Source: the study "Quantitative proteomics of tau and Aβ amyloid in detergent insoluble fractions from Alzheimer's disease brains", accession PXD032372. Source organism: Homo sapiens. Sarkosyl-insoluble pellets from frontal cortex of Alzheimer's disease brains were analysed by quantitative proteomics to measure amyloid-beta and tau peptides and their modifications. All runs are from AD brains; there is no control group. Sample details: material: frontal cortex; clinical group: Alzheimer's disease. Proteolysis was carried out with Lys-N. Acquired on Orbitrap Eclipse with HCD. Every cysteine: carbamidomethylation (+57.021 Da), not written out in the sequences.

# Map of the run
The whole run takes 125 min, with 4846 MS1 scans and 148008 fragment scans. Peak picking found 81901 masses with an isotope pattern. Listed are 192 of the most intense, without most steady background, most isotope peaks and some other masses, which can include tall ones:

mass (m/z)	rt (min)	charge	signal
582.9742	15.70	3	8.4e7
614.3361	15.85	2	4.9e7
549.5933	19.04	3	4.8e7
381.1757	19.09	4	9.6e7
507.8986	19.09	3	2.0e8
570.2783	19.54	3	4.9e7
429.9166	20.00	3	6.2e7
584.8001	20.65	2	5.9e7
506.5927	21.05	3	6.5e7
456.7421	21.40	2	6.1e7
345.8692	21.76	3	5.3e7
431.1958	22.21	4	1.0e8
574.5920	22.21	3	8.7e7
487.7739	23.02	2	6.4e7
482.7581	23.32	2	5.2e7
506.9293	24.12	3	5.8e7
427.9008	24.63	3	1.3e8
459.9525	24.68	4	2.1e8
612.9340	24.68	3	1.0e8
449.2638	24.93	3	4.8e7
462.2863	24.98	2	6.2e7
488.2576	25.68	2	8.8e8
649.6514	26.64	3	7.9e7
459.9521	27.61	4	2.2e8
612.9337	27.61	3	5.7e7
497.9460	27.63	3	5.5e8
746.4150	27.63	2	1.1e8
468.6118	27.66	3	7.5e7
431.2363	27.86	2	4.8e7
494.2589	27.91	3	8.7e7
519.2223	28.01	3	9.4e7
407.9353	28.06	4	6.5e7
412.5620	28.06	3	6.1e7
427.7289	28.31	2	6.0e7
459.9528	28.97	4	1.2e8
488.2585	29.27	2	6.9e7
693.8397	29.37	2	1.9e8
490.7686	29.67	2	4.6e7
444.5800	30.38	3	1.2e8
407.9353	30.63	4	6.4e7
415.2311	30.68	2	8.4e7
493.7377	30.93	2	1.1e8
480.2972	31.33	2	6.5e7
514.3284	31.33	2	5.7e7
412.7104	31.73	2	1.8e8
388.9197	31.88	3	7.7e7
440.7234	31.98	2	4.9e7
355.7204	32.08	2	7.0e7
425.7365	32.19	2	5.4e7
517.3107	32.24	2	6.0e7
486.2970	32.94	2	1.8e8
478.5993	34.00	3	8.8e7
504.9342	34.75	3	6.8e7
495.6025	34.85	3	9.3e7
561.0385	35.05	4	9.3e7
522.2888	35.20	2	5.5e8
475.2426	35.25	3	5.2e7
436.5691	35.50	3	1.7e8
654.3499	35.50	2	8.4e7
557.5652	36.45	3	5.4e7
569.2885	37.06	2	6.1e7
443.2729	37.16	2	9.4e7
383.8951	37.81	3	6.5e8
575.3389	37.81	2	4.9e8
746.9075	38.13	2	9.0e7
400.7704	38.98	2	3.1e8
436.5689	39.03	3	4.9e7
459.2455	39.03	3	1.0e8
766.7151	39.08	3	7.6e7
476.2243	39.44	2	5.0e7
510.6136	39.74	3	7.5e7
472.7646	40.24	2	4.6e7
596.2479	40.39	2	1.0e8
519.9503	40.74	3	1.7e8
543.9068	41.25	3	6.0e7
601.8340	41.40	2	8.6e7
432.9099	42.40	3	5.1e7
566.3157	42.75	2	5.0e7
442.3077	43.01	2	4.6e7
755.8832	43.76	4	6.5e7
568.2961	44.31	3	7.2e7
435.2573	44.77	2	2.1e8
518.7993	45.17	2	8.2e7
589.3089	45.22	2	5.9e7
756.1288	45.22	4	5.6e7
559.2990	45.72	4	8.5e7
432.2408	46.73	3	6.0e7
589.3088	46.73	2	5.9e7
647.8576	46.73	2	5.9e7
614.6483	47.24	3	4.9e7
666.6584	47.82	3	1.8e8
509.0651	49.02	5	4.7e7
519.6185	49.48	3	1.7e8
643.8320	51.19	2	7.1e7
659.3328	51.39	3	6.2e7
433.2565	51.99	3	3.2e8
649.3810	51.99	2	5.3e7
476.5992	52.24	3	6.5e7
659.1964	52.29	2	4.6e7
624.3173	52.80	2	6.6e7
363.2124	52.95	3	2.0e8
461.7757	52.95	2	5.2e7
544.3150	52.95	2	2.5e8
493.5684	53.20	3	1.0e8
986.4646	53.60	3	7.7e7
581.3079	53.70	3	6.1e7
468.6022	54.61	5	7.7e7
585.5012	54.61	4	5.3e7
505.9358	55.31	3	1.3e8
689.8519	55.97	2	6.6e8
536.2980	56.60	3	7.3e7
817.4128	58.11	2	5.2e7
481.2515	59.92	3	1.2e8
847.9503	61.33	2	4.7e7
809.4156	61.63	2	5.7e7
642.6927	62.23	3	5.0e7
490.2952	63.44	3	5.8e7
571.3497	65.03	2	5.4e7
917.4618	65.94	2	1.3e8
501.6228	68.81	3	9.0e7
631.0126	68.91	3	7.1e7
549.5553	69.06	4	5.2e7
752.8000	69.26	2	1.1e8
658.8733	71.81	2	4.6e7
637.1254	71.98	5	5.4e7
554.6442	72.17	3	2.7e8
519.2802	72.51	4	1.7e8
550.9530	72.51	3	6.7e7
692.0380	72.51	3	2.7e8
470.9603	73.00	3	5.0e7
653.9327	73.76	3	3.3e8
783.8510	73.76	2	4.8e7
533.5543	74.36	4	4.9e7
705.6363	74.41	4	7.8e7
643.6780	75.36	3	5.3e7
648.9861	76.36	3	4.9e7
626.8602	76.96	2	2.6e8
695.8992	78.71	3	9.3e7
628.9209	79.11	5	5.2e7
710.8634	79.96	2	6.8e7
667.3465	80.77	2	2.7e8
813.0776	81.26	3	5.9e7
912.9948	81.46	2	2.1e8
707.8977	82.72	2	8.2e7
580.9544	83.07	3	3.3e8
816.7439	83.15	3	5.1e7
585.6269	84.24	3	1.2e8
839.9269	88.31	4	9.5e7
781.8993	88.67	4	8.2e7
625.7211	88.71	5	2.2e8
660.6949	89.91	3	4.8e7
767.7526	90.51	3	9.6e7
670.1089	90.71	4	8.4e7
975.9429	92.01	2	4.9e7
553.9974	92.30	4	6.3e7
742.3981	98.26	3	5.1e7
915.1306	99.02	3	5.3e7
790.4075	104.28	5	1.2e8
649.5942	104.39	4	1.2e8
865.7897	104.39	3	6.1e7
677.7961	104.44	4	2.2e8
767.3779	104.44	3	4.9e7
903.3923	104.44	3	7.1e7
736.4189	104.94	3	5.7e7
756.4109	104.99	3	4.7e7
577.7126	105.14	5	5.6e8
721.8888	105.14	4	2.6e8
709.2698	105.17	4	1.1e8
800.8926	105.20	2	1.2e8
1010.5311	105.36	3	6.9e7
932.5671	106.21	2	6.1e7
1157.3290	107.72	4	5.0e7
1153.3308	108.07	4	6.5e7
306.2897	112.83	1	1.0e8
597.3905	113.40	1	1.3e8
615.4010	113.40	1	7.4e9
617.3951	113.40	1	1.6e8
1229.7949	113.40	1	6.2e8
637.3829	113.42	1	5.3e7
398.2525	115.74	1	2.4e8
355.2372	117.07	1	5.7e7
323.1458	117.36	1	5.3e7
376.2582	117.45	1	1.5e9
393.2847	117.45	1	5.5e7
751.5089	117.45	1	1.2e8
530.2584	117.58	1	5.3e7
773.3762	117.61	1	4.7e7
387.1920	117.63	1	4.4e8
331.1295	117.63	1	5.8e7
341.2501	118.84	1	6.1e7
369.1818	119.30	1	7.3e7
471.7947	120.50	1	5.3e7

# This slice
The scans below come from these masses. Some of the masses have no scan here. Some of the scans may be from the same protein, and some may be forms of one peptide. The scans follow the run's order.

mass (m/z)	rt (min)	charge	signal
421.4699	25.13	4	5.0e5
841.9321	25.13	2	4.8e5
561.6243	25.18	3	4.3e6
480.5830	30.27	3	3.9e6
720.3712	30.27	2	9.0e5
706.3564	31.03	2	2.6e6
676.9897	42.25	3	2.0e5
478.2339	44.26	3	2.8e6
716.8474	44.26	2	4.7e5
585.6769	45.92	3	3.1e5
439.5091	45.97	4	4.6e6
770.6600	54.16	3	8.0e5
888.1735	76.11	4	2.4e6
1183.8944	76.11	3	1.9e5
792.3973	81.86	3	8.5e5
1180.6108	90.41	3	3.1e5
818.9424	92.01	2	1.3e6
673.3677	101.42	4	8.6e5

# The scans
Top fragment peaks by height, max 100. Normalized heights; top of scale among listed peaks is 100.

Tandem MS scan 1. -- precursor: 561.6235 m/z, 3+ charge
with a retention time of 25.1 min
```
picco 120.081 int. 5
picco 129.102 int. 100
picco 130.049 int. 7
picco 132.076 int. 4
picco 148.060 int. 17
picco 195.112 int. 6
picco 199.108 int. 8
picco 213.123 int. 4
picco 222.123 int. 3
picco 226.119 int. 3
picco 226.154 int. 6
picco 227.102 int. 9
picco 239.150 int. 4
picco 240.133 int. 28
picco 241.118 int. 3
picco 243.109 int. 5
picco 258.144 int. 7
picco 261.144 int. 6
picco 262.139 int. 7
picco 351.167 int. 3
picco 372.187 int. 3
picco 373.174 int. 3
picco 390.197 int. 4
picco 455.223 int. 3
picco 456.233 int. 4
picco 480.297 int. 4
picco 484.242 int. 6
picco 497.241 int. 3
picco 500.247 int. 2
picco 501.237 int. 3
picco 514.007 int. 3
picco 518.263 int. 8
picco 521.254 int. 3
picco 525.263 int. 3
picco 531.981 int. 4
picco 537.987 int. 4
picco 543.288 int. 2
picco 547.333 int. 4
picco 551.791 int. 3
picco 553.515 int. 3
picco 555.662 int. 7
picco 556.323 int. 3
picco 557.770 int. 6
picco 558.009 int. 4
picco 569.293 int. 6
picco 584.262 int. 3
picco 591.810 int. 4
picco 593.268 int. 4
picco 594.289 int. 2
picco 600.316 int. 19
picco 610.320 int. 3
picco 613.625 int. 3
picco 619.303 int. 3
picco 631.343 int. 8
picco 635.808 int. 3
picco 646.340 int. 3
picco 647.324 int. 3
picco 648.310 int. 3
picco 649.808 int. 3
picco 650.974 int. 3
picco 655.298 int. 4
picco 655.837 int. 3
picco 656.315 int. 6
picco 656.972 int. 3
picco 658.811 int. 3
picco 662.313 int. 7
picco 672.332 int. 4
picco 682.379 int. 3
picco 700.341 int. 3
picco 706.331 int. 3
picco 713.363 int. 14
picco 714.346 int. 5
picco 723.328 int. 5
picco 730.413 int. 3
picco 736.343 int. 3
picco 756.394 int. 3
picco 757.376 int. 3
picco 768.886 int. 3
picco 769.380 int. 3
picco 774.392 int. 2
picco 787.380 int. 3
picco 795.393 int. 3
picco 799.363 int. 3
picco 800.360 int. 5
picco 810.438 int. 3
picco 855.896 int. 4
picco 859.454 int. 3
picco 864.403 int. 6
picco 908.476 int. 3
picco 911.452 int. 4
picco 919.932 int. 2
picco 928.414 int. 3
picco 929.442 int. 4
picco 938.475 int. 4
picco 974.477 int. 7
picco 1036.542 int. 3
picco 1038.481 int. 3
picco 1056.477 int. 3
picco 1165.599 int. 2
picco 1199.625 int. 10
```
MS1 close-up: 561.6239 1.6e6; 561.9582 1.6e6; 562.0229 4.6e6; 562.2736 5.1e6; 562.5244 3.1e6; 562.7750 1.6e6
Matches:
1) KEPEPKDEVLQQKD: 99%
From: Microtubule-associated protein 1A (MAP1A, P78559)
Assignments: 240.133 = b2-H2O; 600.316 = y10 2+; 713.363 = y12 2+; 1199.625 = y10; 631.343 = y5; 518.263 = y4; 974.477 = y8; 258.144 = b2; 262.139 = y2; 484.242 = b4; 569.293 = internal-PKDEV; 656.315 = y11-NH3 2+; 390.197 = y3; 591.810 = y10-NH3 2+; 682.379 = internal-PKDEVL; 241.118 = b2-NH3; 501.237 = y4-NH3; 769.380 = y13-NH3 2+; 373.174 = y3-NH3; 372.187 = y3-H2O; 768.886 = y13-H2O 2+; 859.454 = y7; 730.413 = y6; 655.837 = y11-H2O 2+; 551.791 = y9 2+; 1165.599 = b10; 500.247 = y4-H2O

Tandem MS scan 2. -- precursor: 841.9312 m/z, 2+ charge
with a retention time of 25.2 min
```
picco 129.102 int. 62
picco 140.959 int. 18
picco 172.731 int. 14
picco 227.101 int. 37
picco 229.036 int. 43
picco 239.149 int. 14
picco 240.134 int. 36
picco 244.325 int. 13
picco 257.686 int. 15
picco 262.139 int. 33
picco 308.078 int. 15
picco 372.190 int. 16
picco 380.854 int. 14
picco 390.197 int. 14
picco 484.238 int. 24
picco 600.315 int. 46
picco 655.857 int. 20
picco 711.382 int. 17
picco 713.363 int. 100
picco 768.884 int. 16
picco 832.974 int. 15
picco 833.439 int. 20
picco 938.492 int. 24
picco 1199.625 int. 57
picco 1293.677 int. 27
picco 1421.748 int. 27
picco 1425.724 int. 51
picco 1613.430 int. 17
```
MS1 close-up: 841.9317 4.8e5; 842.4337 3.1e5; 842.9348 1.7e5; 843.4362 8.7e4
The same neutral mass as scan 1, at another charge and at about the same time. The peaks in common include that scan's b4, y2, y3, y10, y10 2+ and y12 2+.
Matches:
1) KEPEPKDEVLQQKD: 90%
From: Microtubule-associated protein 1A (MAP1A, P78559)
Assignments: 713.363 = y12 2+; 1199.625 = y10; 1425.724 = y12; 600.315 = y10 2+; 227.101 = internal-EP; 240.134 = b2-H2O; 262.139 = y2; 1293.677 = b11; 1421.748 = b12; 484.238 = b4; 372.190 = y3-H2O; 768.884 = y13-H2O 2+; 390.197 = y3

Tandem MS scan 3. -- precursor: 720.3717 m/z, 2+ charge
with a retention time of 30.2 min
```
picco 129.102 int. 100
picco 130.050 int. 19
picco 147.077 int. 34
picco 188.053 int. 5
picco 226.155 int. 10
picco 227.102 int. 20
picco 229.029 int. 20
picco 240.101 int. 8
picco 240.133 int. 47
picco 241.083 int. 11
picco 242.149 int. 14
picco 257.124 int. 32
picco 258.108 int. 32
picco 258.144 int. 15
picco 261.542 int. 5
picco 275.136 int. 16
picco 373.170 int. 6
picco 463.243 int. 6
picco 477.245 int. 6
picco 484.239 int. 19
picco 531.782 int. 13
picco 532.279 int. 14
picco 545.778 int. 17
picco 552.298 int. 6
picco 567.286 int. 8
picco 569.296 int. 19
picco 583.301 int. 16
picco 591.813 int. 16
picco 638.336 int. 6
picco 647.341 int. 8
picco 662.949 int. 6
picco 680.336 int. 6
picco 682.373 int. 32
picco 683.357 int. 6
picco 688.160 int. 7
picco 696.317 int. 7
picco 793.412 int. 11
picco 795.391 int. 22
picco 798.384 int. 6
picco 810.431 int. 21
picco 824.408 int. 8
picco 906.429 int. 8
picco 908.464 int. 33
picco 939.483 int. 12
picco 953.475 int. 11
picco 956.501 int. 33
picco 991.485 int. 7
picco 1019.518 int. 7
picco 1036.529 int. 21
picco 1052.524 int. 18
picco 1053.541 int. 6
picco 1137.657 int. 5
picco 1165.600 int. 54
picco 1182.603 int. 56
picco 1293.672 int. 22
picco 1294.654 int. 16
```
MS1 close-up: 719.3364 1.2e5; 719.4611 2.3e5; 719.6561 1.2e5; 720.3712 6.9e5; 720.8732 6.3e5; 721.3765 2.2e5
Compared with scan 2, the neutral mass is about 243.12 Da lighter. Shared peaks include that scan's b4 and b11. Moved by the same mass, divided by the ion's charge: scan 2's y3 to 147.077 (y1 here), y10 to 956.501 (y8 here), y12 to 1182.603 (y10 here), y12 2+ to 591.813 (y10 2+ here).
Matches:
1) KEPEPKDEVLQQ: 99%
From: Microtubule-associated protein 1A (MAP1A, P78559)
Assignments: 1182.603 = y10; 1165.600 = b10; 240.133 = b2-H2O; 147.077 = y1; 956.501 = y8; 257.124 = y2-H2O; 258.108 = y2-NH3; 682.373 = internal-PKDEVL; 1293.672 = b11; 227.102 = internal-EP; 130.050 = y1-NH3; 484.239 = b4; 569.296 = internal-PKDEV; 1052.524 = b9; 275.136 = y2; 583.301 = b10 2+; 591.813 = y10 2+; 258.144 = b2; 242.149 = internal-LQ; 939.483 = y8-NH3; 953.475 = b8; 226.155 = internal-PK; 824.408 = b7; 647.341 = b11 2+; 696.317 = internal-PEPKDE; 373.170 = internal-KDE; 638.336 = b11-H2O 2+

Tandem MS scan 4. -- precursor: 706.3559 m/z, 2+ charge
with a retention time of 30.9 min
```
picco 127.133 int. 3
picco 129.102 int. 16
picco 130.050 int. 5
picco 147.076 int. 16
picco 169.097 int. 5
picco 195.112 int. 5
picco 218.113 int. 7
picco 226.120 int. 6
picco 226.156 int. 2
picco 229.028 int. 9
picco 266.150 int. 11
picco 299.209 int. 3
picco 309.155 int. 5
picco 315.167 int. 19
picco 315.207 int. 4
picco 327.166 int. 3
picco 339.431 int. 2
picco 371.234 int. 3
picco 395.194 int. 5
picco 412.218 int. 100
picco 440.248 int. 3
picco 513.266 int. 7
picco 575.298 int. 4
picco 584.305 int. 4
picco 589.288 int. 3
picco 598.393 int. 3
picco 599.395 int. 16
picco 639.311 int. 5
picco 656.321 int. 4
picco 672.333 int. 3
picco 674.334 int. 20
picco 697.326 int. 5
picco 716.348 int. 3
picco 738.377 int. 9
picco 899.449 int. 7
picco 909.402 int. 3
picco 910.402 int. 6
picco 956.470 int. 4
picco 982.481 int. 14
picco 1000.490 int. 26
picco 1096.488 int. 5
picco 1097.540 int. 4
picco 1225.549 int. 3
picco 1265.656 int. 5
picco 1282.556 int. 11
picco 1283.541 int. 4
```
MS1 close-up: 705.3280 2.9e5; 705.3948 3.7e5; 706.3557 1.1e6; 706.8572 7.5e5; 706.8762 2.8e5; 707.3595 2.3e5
Matches:
1) KELSSEPQTPPAQ: 99%
From: Microtubule-associated protein 1A (MAP1A, P78559)
Assignments: 412.218 = y4; 1000.490 = b9; 674.334 = b6; 315.167 = y3; 147.076 = y1; 982.481 = b9-H2O; 266.150 = internal-PPA; 738.377 = y7; 218.113 = y2; 513.266 = y5; 899.449 = b8; 226.120 = internal-PQ; 130.050 = y1-NH3; 309.155 = internal-PQT-H2O; 395.194 = y4-NH3; 195.112 = internal-PP; 169.097 = internal-PA; 1097.540 = b10; 656.321 = b6-H2O; 589.288 = b11-NH3 2+; 327.166 = internal-PQT; 371.234 = b3; 440.248 = b4-H2O

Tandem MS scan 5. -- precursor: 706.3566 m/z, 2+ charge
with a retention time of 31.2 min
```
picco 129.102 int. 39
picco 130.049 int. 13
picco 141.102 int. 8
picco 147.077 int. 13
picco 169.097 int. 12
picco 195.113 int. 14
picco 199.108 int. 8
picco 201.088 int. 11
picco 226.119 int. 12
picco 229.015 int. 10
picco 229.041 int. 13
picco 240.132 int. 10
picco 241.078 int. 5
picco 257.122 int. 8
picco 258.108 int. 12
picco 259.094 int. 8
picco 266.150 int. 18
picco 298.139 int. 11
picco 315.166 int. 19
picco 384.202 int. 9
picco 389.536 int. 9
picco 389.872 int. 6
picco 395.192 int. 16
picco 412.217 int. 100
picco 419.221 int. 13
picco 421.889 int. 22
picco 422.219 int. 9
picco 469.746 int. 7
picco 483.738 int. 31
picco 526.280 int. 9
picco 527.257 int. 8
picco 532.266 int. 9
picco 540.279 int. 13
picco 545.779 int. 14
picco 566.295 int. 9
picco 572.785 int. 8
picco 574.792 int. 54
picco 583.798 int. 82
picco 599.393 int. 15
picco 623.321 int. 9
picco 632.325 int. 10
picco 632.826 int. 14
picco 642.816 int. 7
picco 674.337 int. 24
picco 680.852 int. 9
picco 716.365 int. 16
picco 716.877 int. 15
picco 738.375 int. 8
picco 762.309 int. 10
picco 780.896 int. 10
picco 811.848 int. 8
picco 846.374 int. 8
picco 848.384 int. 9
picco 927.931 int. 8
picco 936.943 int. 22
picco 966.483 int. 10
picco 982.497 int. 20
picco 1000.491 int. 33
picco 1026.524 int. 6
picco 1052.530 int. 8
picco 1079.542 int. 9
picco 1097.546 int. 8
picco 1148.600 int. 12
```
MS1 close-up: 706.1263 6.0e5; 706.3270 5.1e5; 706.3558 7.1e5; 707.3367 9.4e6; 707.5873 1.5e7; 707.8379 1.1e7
Same precursor as scan 4 and at about the same time. The peaks in common include that scan's b6, b9, b10, y1, y3, y4 and y7.
Matches:
1) KELSSEPQTPPAQ: 90%
From: Microtubule-associated protein 1A (MAP1A, P78559)
Assignments: 412.217 = y4; 1000.491 = b9; 674.337 = b6; 982.497 = b9-H2O; 315.166 = y3; 266.150 = internal-PPA; 395.192 = y4-NH3; 540.279 = b10-H2O 2+; 130.049 = y1-NH3; 147.077 = y1; 201.088 = y2-NH3; 298.139 = y3-NH3; 240.132 = b2-H2O; 623.321 = y6-H2O; 1079.542 = b10-H2O; 738.375 = y7; 1097.546 = b10

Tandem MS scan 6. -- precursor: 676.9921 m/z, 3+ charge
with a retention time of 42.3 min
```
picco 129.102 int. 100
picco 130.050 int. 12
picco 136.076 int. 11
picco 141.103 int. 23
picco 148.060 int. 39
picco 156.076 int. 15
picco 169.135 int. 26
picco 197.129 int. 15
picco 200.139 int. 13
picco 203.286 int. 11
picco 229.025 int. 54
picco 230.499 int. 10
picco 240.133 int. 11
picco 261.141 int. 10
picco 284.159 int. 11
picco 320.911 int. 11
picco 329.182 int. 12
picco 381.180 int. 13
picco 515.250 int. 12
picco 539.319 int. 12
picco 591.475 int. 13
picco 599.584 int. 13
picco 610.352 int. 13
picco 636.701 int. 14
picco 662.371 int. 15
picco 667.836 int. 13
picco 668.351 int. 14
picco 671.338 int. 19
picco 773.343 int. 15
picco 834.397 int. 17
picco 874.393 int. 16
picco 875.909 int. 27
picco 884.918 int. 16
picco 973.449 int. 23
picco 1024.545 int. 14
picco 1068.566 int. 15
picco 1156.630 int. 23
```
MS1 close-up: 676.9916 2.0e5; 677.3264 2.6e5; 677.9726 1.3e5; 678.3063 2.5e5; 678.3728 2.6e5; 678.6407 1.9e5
Matches:
1) KEDAAEETVKPGPEEGTLE: 90%
From: Microtubule-associated protein 1A (MAP1A, P78559)
Assignments: 148.060 = y1; 875.909 = b17-H2O 2+; 973.449 = b9; 834.397 = b16 2+; 874.393 = b8; 884.918 = b17 2+; 773.343 = b7; 381.180 = internal-PGPE; 667.836 = b13-H2O 2+; 515.250 = b5; 130.050 = y1-H2O; 240.133 = b2-H2O; 261.141 = y2

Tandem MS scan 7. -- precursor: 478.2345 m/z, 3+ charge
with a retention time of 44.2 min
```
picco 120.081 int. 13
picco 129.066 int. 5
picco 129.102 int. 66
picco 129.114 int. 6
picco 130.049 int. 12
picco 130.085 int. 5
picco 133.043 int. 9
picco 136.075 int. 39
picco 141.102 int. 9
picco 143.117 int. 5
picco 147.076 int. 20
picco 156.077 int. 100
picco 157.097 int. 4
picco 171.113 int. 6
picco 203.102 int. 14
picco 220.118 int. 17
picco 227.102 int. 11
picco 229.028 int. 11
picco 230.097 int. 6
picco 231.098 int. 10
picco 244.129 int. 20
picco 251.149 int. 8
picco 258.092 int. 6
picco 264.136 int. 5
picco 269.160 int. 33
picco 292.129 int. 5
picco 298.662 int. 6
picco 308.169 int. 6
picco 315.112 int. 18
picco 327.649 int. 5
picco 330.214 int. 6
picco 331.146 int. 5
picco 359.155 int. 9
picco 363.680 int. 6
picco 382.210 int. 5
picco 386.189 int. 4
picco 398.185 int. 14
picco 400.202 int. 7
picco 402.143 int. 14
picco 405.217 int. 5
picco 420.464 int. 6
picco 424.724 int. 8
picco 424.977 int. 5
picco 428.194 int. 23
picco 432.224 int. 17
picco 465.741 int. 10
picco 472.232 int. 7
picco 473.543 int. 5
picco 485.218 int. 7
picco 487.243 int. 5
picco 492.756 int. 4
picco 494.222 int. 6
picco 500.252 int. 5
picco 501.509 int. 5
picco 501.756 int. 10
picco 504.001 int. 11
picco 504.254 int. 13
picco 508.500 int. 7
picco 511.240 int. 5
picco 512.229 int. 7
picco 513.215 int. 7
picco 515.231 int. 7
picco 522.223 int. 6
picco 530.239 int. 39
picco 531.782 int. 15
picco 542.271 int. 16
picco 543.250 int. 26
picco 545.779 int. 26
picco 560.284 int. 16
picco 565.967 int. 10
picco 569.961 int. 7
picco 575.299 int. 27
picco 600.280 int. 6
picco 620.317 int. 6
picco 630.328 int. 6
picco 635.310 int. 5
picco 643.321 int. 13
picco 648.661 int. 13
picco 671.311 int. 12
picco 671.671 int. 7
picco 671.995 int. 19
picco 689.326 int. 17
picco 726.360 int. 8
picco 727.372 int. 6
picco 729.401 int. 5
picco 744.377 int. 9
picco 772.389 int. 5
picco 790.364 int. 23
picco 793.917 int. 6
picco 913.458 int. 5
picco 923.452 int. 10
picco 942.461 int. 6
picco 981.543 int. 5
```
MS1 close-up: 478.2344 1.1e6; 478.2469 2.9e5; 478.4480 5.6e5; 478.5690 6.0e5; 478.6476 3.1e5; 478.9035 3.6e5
Matches:
1) KSPCGLTEQYLH: 99%
From: Microtubule-associated protein 1A (MAP1A, P78559)
Assignments: 156.077 = y1; 136.075 = imm. Y; 530.239 = b5; 269.160 = y2; 543.250 = y4-NH3; 428.194 = internal-PCGL; 790.364 = y6; 315.112 = internal-PCG; 689.326 = y5; 432.224 = y3; 560.284 = y4; 542.271 = y4-H2O; 402.143 = internal-SPCG; 643.321 = b6; 671.311 = y5-H2O; 133.043 = imm. C(cam); 744.377 = b7; 359.155 = internal-TEQ; 251.149 = y2-H2O; 726.360 = b7-H2O; 512.229 = b5-H2O; 472.232 = precursor-H2O 3+; 513.215 = b5-NH3; 600.280 = y10-H2O 2+; 363.680 = b7-H2O 2+; 942.461 = y8-H2O; 331.146 = internal-CGL; 157.097 = b3 2+

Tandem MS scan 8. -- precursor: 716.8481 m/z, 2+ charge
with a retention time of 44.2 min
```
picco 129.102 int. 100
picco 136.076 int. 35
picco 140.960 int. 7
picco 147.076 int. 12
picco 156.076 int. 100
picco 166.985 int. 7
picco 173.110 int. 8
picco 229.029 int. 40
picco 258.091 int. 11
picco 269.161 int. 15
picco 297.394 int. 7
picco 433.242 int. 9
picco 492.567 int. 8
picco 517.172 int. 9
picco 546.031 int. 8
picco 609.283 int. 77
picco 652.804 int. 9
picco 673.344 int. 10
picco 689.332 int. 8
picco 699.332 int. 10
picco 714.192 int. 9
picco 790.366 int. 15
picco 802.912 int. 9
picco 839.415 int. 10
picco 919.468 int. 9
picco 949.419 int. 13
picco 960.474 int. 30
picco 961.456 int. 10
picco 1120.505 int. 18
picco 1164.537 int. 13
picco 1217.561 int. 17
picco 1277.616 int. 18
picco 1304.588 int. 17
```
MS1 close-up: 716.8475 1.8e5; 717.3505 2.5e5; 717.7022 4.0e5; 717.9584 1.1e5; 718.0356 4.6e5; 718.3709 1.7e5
The same neutral mass as scan 7, in a different charge state and at about the same time. Recurring here: that scan's y1, y2, y5 and y6.
Matches:
1) KSPCGLTEQYLH: 99%
From: Microtubule-associated protein 1A (MAP1A, P78559)
Assignments: 156.076 = y1; 609.283 = y10 2+; 136.076 = imm. Y; 960.474 = y8; 1277.616 = b11; 1120.505 = y9; 1217.561 = y10; 1304.588 = y11; 269.161 = y2; 790.366 = y6; 1164.537 = b10; 258.091 = internal-PC; 652.804 = y11 2+; 689.332 = y5

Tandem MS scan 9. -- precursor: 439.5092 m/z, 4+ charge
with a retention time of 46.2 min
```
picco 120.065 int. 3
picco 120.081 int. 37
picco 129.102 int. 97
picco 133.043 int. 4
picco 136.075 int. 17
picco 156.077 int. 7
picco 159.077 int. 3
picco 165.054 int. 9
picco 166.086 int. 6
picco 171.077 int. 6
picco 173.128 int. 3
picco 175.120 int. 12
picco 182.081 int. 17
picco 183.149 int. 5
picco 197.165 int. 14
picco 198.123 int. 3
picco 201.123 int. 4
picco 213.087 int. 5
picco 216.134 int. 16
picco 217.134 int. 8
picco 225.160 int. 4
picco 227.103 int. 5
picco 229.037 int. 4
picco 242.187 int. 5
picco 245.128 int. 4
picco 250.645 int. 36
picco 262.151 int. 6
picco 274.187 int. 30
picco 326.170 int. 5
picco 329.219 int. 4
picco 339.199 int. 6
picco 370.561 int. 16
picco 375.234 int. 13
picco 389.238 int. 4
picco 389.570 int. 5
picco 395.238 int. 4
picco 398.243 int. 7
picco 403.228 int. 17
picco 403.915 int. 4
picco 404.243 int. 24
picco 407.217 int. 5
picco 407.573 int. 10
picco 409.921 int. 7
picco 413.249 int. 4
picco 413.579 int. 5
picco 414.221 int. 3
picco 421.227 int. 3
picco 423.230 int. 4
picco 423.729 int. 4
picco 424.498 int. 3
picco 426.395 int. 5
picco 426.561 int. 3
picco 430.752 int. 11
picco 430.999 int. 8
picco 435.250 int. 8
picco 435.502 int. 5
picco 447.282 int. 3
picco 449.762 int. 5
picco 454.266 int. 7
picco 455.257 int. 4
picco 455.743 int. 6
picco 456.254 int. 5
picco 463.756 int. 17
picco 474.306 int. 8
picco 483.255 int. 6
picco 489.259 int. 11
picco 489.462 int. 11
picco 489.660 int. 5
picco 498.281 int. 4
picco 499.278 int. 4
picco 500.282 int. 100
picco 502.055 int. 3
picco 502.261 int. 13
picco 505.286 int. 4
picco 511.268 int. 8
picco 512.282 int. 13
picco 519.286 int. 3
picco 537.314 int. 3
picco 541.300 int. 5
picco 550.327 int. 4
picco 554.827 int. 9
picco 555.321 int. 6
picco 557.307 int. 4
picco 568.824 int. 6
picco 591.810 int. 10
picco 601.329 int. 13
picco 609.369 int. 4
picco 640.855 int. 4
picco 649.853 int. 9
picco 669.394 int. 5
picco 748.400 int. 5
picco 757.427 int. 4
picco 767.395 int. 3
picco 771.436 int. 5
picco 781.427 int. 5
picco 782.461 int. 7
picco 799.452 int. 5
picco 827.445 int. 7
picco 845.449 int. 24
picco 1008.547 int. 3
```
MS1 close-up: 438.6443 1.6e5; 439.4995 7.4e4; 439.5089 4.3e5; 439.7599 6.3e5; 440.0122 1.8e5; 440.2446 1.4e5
Matches:
1) KISKPDLKPFTPEVR: 99%
From: Microtubule-associated protein 1A (MAP1A, P78559)
Assignments: 500.282 = y4; 120.081 = imm. F; 250.645 = y4 2+; 274.187 = y2; 845.449 = y7; 403.228 = y3; 601.329 = y5; 175.120 = y1; 649.853 = y11 2+; 435.250 = precursor-NH3 4+; 454.266 = internal-KPDL; 827.445 = y7-H2O; 483.255 = y4-NH3; 242.187 = b2; 748.400 = y6; 435.502 = precursor-NH3 4+ isotope; 326.170 = internal-PDL; 669.394 = b6; 640.855 = y11-H2O 2+; 225.160 = b2-NH3; 423.230 = y7 2+; 505.286 = y13 3+; 329.219 = b3; 757.427 = y13 2+; 414.221 = y7-H2O 2+; 447.282 = b8-NH3 2+

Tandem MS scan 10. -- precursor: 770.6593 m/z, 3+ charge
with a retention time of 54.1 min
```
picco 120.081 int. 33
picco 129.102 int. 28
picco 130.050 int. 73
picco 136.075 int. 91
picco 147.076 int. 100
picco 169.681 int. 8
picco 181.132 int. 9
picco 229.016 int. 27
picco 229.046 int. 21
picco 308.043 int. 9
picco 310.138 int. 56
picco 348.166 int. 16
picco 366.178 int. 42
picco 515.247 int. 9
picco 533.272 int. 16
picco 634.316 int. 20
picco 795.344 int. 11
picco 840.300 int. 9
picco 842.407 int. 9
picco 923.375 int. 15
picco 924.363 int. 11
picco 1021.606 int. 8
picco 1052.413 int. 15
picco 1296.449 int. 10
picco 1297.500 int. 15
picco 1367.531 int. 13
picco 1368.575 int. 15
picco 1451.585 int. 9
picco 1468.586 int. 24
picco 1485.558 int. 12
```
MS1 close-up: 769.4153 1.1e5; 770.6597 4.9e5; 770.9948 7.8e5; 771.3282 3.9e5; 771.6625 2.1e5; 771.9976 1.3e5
Matches:
1) EVHPSDEEEEDATKAEGFYQ: 90%
From: Microtubule-associated protein 1A (MAP1A, P78559)
Assignments: 147.076 = y1; 136.075 = imm. Y; 130.050 = y1-NH3; 310.138 = y2; 366.178 = b3; 120.081 = imm. F; 1468.586 = b13; 348.166 = b3-H2O; 1052.413 = b9; 923.375 = b8; 1367.531 = b12; 924.363 = y16 2+; 842.407 = y7

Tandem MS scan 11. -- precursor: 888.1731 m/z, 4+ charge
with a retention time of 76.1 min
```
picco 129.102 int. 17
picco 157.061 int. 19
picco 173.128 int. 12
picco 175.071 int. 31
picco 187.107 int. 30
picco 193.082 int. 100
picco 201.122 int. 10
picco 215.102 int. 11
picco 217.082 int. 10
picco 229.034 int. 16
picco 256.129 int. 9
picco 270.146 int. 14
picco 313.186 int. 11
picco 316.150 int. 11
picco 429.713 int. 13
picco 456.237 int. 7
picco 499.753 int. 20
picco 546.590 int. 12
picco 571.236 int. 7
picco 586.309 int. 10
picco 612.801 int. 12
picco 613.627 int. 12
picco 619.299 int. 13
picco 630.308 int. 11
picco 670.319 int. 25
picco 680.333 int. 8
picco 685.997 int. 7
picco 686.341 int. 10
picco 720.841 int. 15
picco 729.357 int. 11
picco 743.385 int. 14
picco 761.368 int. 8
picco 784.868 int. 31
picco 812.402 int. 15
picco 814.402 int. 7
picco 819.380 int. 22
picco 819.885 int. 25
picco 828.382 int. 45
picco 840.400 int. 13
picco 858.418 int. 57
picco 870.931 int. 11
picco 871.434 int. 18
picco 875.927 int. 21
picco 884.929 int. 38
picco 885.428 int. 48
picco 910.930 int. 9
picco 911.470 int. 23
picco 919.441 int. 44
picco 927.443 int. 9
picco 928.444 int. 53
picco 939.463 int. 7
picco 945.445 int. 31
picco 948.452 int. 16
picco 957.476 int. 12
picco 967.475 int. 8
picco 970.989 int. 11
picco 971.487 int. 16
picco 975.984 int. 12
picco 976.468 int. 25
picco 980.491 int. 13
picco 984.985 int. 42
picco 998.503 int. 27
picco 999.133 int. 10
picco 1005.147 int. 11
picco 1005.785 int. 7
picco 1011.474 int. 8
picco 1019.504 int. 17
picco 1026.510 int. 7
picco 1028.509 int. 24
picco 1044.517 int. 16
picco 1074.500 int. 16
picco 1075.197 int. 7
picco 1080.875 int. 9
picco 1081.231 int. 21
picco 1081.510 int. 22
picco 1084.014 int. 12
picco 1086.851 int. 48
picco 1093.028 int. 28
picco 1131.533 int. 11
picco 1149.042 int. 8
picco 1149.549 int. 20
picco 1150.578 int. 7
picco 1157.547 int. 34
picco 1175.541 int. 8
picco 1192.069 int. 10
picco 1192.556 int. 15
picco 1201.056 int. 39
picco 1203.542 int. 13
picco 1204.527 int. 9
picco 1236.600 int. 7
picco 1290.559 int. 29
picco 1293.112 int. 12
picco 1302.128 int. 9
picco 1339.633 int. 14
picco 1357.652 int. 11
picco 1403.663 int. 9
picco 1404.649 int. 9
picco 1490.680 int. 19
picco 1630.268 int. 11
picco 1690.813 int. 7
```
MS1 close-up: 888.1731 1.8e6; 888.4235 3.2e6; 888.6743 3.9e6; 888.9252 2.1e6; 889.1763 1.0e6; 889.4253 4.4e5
Matches:
1) KDRWPEVSPEDTQSLSLSEESPSKETSLDVSS: 99%
From: Microtubule-associated protein 1A (MAP1A, P78559)
Assignments: 193.082 = y2; 928.444 = b16 2+; 1086.851 = b29 3+; 885.428 = b15 2+ isotope; 828.382 = b14 2+; 919.441 = b16-H2O 2+; 984.985 = b17 2+; 1201.056 = b21 2+; 884.929 = b15 2+; 1157.547 = b20 2+; 784.868 = b13 2+; 175.071 = y2-H2O; 187.107 = internal-VS; 1093.028 = b19 2+; 998.503 = b8; 670.319 = b11 2+; 819.885 = b14-NH3 2+; 976.468 = b17-NH3 2+; 1028.509 = b18 2+; 911.470 = b7; 819.380 = y8-H2O; 875.927 = b15-H2O 2+; 1149.549 = y11; 499.753 = b8 2+; 1019.504 = b18-H2O 2+; 948.452 = y9-NH3; 812.402 = b6; 1192.556 = b21-NH3 2+; 720.841 = b12 2+; 1339.633 = b11; 980.491 = b8-H2O; 619.299 = b16 3+; 1084.014 = b19-H2O 2+; 612.801 = b10 2+; 173.128 = internal-SL-CO; 975.984 = b17-H2O 2+; 1293.112 = b23 2+; 630.308 = internal-PSKETS; 1131.533 = y11-H2O; 215.102 = internal-DV; 316.150 = internal-EVS; 313.186 = internal-PSK; 217.082 = internal-DT; 201.122 = internal-SL; 1192.069 = b21-H2O 2+; 586.309 = b4; 1149.042 = b20-NH3 2+; 456.237 = b7 2+; 939.463 = y18-NH3 2+; 685.997 = b18 3+; 1236.600 = y12; 571.236 = internal-PEDTQ

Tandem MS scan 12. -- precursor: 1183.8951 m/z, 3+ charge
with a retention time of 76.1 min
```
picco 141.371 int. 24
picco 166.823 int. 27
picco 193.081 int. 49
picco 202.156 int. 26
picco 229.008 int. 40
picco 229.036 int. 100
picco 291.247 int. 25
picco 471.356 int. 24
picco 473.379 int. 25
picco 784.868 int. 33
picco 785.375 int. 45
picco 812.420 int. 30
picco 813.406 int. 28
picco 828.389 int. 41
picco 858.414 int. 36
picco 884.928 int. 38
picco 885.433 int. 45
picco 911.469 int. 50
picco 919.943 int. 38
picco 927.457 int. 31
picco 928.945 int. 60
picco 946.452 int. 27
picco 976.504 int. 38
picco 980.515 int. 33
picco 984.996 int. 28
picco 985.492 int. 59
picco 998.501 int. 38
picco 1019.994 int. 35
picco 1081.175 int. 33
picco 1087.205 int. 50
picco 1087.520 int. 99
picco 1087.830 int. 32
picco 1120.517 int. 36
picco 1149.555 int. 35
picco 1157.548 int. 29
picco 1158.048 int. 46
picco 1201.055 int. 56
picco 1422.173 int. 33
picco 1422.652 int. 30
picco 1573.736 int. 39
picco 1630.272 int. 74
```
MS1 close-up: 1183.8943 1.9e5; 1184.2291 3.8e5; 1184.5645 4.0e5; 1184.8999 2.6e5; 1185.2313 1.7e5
Same neutral mass as scan 11, at another charge and at about the same time. The peaks in common include scan 11's b13 2+, b14 2+, b15 2+, b17 2+, b20 2+, b21 2+, y2 and y11.
Matches:
1) KDRWPEVSPEDTQSLSLSEESPSKETSLDVSS: 90%
From: Microtubule-associated protein 1A (MAP1A, P78559)
Assignments: 985.492 = b17 2+ isotope; 1201.055 = b21 2+; 911.469 = b7; 193.081 = y2; 1158.048 = b20 2+ isotope; 885.433 = b15 2+ isotope; 785.375 = b13 2+ isotope; 828.389 = b14 2+; 998.501 = b8; 884.928 = b15 2+; 919.943 = b16-NH3 2+; 1019.994 = b18-NH3 2+; 1149.555 = y11; 784.868 = b13 2+; 1422.652 = b12-H2O; 1157.548 = b20 2+; 984.996 = b17 2+

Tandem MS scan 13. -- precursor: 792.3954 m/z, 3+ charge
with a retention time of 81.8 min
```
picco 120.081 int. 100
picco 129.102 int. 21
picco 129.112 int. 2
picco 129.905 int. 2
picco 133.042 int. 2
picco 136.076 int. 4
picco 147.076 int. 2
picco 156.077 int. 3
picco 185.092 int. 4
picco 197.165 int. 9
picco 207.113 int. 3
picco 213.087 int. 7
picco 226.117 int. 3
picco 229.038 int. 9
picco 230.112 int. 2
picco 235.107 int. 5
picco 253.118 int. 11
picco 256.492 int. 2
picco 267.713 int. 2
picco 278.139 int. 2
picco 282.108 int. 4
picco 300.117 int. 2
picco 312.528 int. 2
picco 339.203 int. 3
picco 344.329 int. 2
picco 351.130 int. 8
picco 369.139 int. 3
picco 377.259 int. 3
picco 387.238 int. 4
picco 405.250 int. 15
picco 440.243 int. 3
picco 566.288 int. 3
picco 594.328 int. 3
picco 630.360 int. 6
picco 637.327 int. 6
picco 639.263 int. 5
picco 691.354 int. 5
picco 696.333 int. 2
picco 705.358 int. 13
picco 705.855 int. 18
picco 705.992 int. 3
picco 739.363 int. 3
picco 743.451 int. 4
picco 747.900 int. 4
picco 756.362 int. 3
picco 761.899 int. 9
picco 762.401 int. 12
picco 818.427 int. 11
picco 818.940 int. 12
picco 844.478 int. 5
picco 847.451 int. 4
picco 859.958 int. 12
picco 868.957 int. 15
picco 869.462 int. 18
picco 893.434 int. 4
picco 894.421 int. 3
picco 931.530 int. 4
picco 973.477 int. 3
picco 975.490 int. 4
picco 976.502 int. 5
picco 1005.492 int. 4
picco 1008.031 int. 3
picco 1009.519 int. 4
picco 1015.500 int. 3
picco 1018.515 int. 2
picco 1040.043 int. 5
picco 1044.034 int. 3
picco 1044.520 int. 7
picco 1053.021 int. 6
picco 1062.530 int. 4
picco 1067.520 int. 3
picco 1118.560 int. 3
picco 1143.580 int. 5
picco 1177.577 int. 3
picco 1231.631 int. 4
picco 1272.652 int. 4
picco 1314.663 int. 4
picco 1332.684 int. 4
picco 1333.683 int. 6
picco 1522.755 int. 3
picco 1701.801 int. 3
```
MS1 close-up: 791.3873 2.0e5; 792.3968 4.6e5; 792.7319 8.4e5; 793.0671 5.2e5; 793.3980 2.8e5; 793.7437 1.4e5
Matches:
1) KYLPGAITSPDEHILTPDSSFS: 99%
From: Microtubule-associated protein 1A (MAP1A, P78559)
Assignments: 120.081 = imm. F; 869.462 = b16 2+ isotope; 705.855 = b13 2+ isotope; 868.957 = b16 2+; 405.250 = b3; 705.358 = b13 2+; 859.958 = b16-H2O 2+; 762.401 = b14 2+ isotope; 253.118 = y2; 818.427 = b15 2+; 761.899 = b14 2+; 213.087 = internal-PD; 1053.021 = b20-H2O 2+; 630.360 = b6; 844.478 = b8; 235.107 = y2-H2O; 639.263 = y6; 1272.652 = b12; 136.076 = imm. Y; 743.451 = b7; 387.238 = b3-H2O; 185.092 = internal-SP; 931.530 = b9; 1009.519 = b19-H2O 2+; 282.108 = internal-SPD-H2O; 339.203 = internal-LPGA; 377.259 = a3; 226.117 = internal-PGA; 1018.515 = b19 2+; 300.117 = internal-SPD

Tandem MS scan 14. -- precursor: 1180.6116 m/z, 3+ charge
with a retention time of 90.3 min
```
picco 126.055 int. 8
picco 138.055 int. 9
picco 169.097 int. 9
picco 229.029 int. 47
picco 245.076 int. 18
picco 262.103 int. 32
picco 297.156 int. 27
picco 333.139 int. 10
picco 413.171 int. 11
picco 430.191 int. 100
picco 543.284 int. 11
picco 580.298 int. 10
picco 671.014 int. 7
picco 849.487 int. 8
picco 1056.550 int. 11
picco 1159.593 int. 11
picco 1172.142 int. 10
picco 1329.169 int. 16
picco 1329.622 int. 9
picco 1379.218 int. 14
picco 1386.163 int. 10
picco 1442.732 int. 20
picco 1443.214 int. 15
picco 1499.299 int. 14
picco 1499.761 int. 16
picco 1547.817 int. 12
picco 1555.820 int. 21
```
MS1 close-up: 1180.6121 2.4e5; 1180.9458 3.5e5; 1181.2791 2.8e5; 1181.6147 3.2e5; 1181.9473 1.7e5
Matches:
1) KVPPPRSPQAQEAPVNIDEGLTGCTIQLLPAQD: 60%
From: Microtubule-associated protein 1A (MAP1A, P78559), if the peptide is right
Assignments: 430.191 = y4; 262.103 = y2; 297.156 = internal-PQA; 1555.820 = b29 2+; 1442.732 = b27 2+; 245.076 = y2-NH3; 1499.299 = b28 2+; 413.171 = y4-NH3; 543.284 = y5; 333.139 = y3; 169.097 = internal-AP

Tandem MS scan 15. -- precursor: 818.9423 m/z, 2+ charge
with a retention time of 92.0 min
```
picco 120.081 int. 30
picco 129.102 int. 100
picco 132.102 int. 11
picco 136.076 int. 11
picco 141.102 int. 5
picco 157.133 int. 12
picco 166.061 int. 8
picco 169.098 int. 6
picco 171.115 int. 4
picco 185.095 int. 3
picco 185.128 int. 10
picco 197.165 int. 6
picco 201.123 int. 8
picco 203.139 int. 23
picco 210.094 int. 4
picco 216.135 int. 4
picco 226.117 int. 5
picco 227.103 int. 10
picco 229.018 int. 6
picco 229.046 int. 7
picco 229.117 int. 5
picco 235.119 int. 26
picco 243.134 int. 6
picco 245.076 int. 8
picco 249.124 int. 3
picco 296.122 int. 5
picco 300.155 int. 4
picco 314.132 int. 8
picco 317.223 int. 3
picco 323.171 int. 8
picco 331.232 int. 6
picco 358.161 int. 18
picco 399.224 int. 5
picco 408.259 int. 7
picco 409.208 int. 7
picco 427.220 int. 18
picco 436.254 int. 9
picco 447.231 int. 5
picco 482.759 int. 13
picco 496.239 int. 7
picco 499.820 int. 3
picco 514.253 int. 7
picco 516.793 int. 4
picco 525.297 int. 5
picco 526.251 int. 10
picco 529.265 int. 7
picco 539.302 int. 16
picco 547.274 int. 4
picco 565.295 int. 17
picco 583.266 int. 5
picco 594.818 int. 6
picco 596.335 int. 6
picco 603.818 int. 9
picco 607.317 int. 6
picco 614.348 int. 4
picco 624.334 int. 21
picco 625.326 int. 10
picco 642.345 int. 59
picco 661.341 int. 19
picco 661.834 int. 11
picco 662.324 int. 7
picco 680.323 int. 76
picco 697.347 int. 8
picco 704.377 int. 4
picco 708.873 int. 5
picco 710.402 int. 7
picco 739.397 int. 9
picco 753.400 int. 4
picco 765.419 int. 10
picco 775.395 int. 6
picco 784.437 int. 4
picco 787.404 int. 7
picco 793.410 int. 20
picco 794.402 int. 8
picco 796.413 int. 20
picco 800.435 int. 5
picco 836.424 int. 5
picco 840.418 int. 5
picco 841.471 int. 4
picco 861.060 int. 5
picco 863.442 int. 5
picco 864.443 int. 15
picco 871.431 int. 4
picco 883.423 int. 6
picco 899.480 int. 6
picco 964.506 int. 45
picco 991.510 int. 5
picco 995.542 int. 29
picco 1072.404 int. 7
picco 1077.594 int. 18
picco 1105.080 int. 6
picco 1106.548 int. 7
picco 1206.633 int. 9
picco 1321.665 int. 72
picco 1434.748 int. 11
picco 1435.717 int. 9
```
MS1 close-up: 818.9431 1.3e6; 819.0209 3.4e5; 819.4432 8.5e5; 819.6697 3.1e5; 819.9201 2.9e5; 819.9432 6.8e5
Matches:
1) KSPESLPGPALEDIAI: 99%
From: Microtubule-associated protein 1A (MAP1A, P78559)
Assignments: 1321.665 = b13; 642.345 = b6; 964.506 = b10; 995.542 = y10; 203.139 = y2; 624.334 = b6-H2O; 796.413 = b8; 661.341 = b13 2+; 1077.594 = b11; 358.161 = internal-LED; 427.220 = internal-PESL; 565.295 = internal-PGPALE; 539.302 = b11 2+; 482.759 = b10 2+; 132.102 = y1; 1434.748 = b14; 625.326 = b6-NH3; 526.251 = internal-PALED; 185.128 = y2-H2O; 1206.633 = b12; 739.397 = b7; 603.818 = b12 2+; 436.254 = internal-PGPAL; 314.132 = internal-SPE; 323.171 = internal-PGPA; 529.265 = b5; 594.818 = b12-H2O 2+; 296.122 = internal-SPE-H2O; 708.873 = b14-H2O 2+; 226.117 = internal-GPA; 841.471 = y8; 753.400 = b15 2+; 614.348 = a6; 300.155 = internal-DIA; 216.135 = b2

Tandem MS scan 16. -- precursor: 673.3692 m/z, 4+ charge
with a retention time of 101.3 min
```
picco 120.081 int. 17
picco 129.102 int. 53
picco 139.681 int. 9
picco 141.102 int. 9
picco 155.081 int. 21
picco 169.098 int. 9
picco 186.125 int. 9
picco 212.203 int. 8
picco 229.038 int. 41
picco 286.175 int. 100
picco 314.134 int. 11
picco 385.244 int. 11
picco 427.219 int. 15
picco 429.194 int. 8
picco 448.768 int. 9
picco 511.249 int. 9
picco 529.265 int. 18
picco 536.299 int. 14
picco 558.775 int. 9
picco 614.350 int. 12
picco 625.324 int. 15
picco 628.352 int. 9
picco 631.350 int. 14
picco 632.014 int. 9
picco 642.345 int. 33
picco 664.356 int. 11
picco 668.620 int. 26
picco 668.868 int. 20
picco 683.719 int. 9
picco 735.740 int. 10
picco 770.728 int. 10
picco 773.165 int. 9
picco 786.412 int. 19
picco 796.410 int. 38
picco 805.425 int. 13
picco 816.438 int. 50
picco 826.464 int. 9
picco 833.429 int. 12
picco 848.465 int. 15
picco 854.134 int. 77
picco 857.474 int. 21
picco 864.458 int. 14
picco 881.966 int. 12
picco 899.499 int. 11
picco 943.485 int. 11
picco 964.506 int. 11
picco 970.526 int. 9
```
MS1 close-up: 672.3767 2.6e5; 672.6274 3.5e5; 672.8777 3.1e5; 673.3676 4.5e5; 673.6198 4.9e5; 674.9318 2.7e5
Matches:
1) KSPESLPGPALEDIAIKWEDKVPGL picked at isotope +1: 90%
From: Microtubule-associated protein 1A (MAP1A, P78559)
Assignments: 286.175 = y3; 796.410 = b8; 642.345 = b6; 668.620 = precursor-H2O 4+; 668.868 = precursor-H2O 4+ isotope; 529.265 = b5; 427.219 = internal-PESL; 625.324 = b6-NH3; 536.299 = y9 2+; 614.350 = a6; 964.506 = b10; 314.134 = internal-SPE; 385.244 = y4; 943.485 = y8; 632.014 = y17 3+; 628.352 = y11 2+; 511.249 = b5-H2O; 429.194 = internal-ALED

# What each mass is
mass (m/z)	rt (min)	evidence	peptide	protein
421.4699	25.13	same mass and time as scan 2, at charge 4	KEPEPKDEVLQQKD	MAP1A
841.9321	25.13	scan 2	KEPEPKDEVLQQKD	MAP1A
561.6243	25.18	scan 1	KEPEPKDEVLQQKD	MAP1A
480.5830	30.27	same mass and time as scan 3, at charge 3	KEPEPKDEVLQQ	MAP1A
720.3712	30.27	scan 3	KEPEPKDEVLQQ	MAP1A
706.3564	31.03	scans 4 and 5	KELSSEPQTPPAQ	MAP1A
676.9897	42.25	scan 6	KEDAAEETVKPGPEEGTLE	MAP1A
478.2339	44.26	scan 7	KSPCGLTEQYLH	MAP1A
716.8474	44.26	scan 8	KSPCGLTEQYLH	MAP1A
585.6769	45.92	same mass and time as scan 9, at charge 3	KISKPDLKPFTPEVR	MAP1A
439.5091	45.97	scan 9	KISKPDLKPFTPEVR	MAP1A
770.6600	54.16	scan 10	EVHPSDEEEEDATKAEGFYQ	MAP1A
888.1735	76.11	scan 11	KDRWPEVSPEDTQSLSLSEESPSKETSLDVSS	MAP1A
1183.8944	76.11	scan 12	KDRWPEVSPEDTQSLSLSEESPSKETSLDVSS	MAP1A
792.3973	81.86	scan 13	KYLPGAITSPDEHILTPDSSFS	MAP1A
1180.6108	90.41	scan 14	KVPPPRSPQAQEAPVNIDEGLTGCTIQLLPAQD (uncertain)	MAP1A, if the peptide is right
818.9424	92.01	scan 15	KSPESLPGPALEDIAI	MAP1A
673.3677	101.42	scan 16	KSPESLPGPALEDIAIKWEDKVPGL picked at isotope +1	MAP1A

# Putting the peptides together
- Scans 1, 2, 3, 4, 5, 6, 7, 8, 9, 10, 11, 12, 13, 15 and 16: 11 peptides of Microtubule-associated protein 1A (MAP1A, P78559). These scans cover residues 458-472, 496-508, 663-682, 1041-1059, 1171-1214, 1303-1349 and 1358-1371 of its 2803 residues. Scan 14 may belong here too.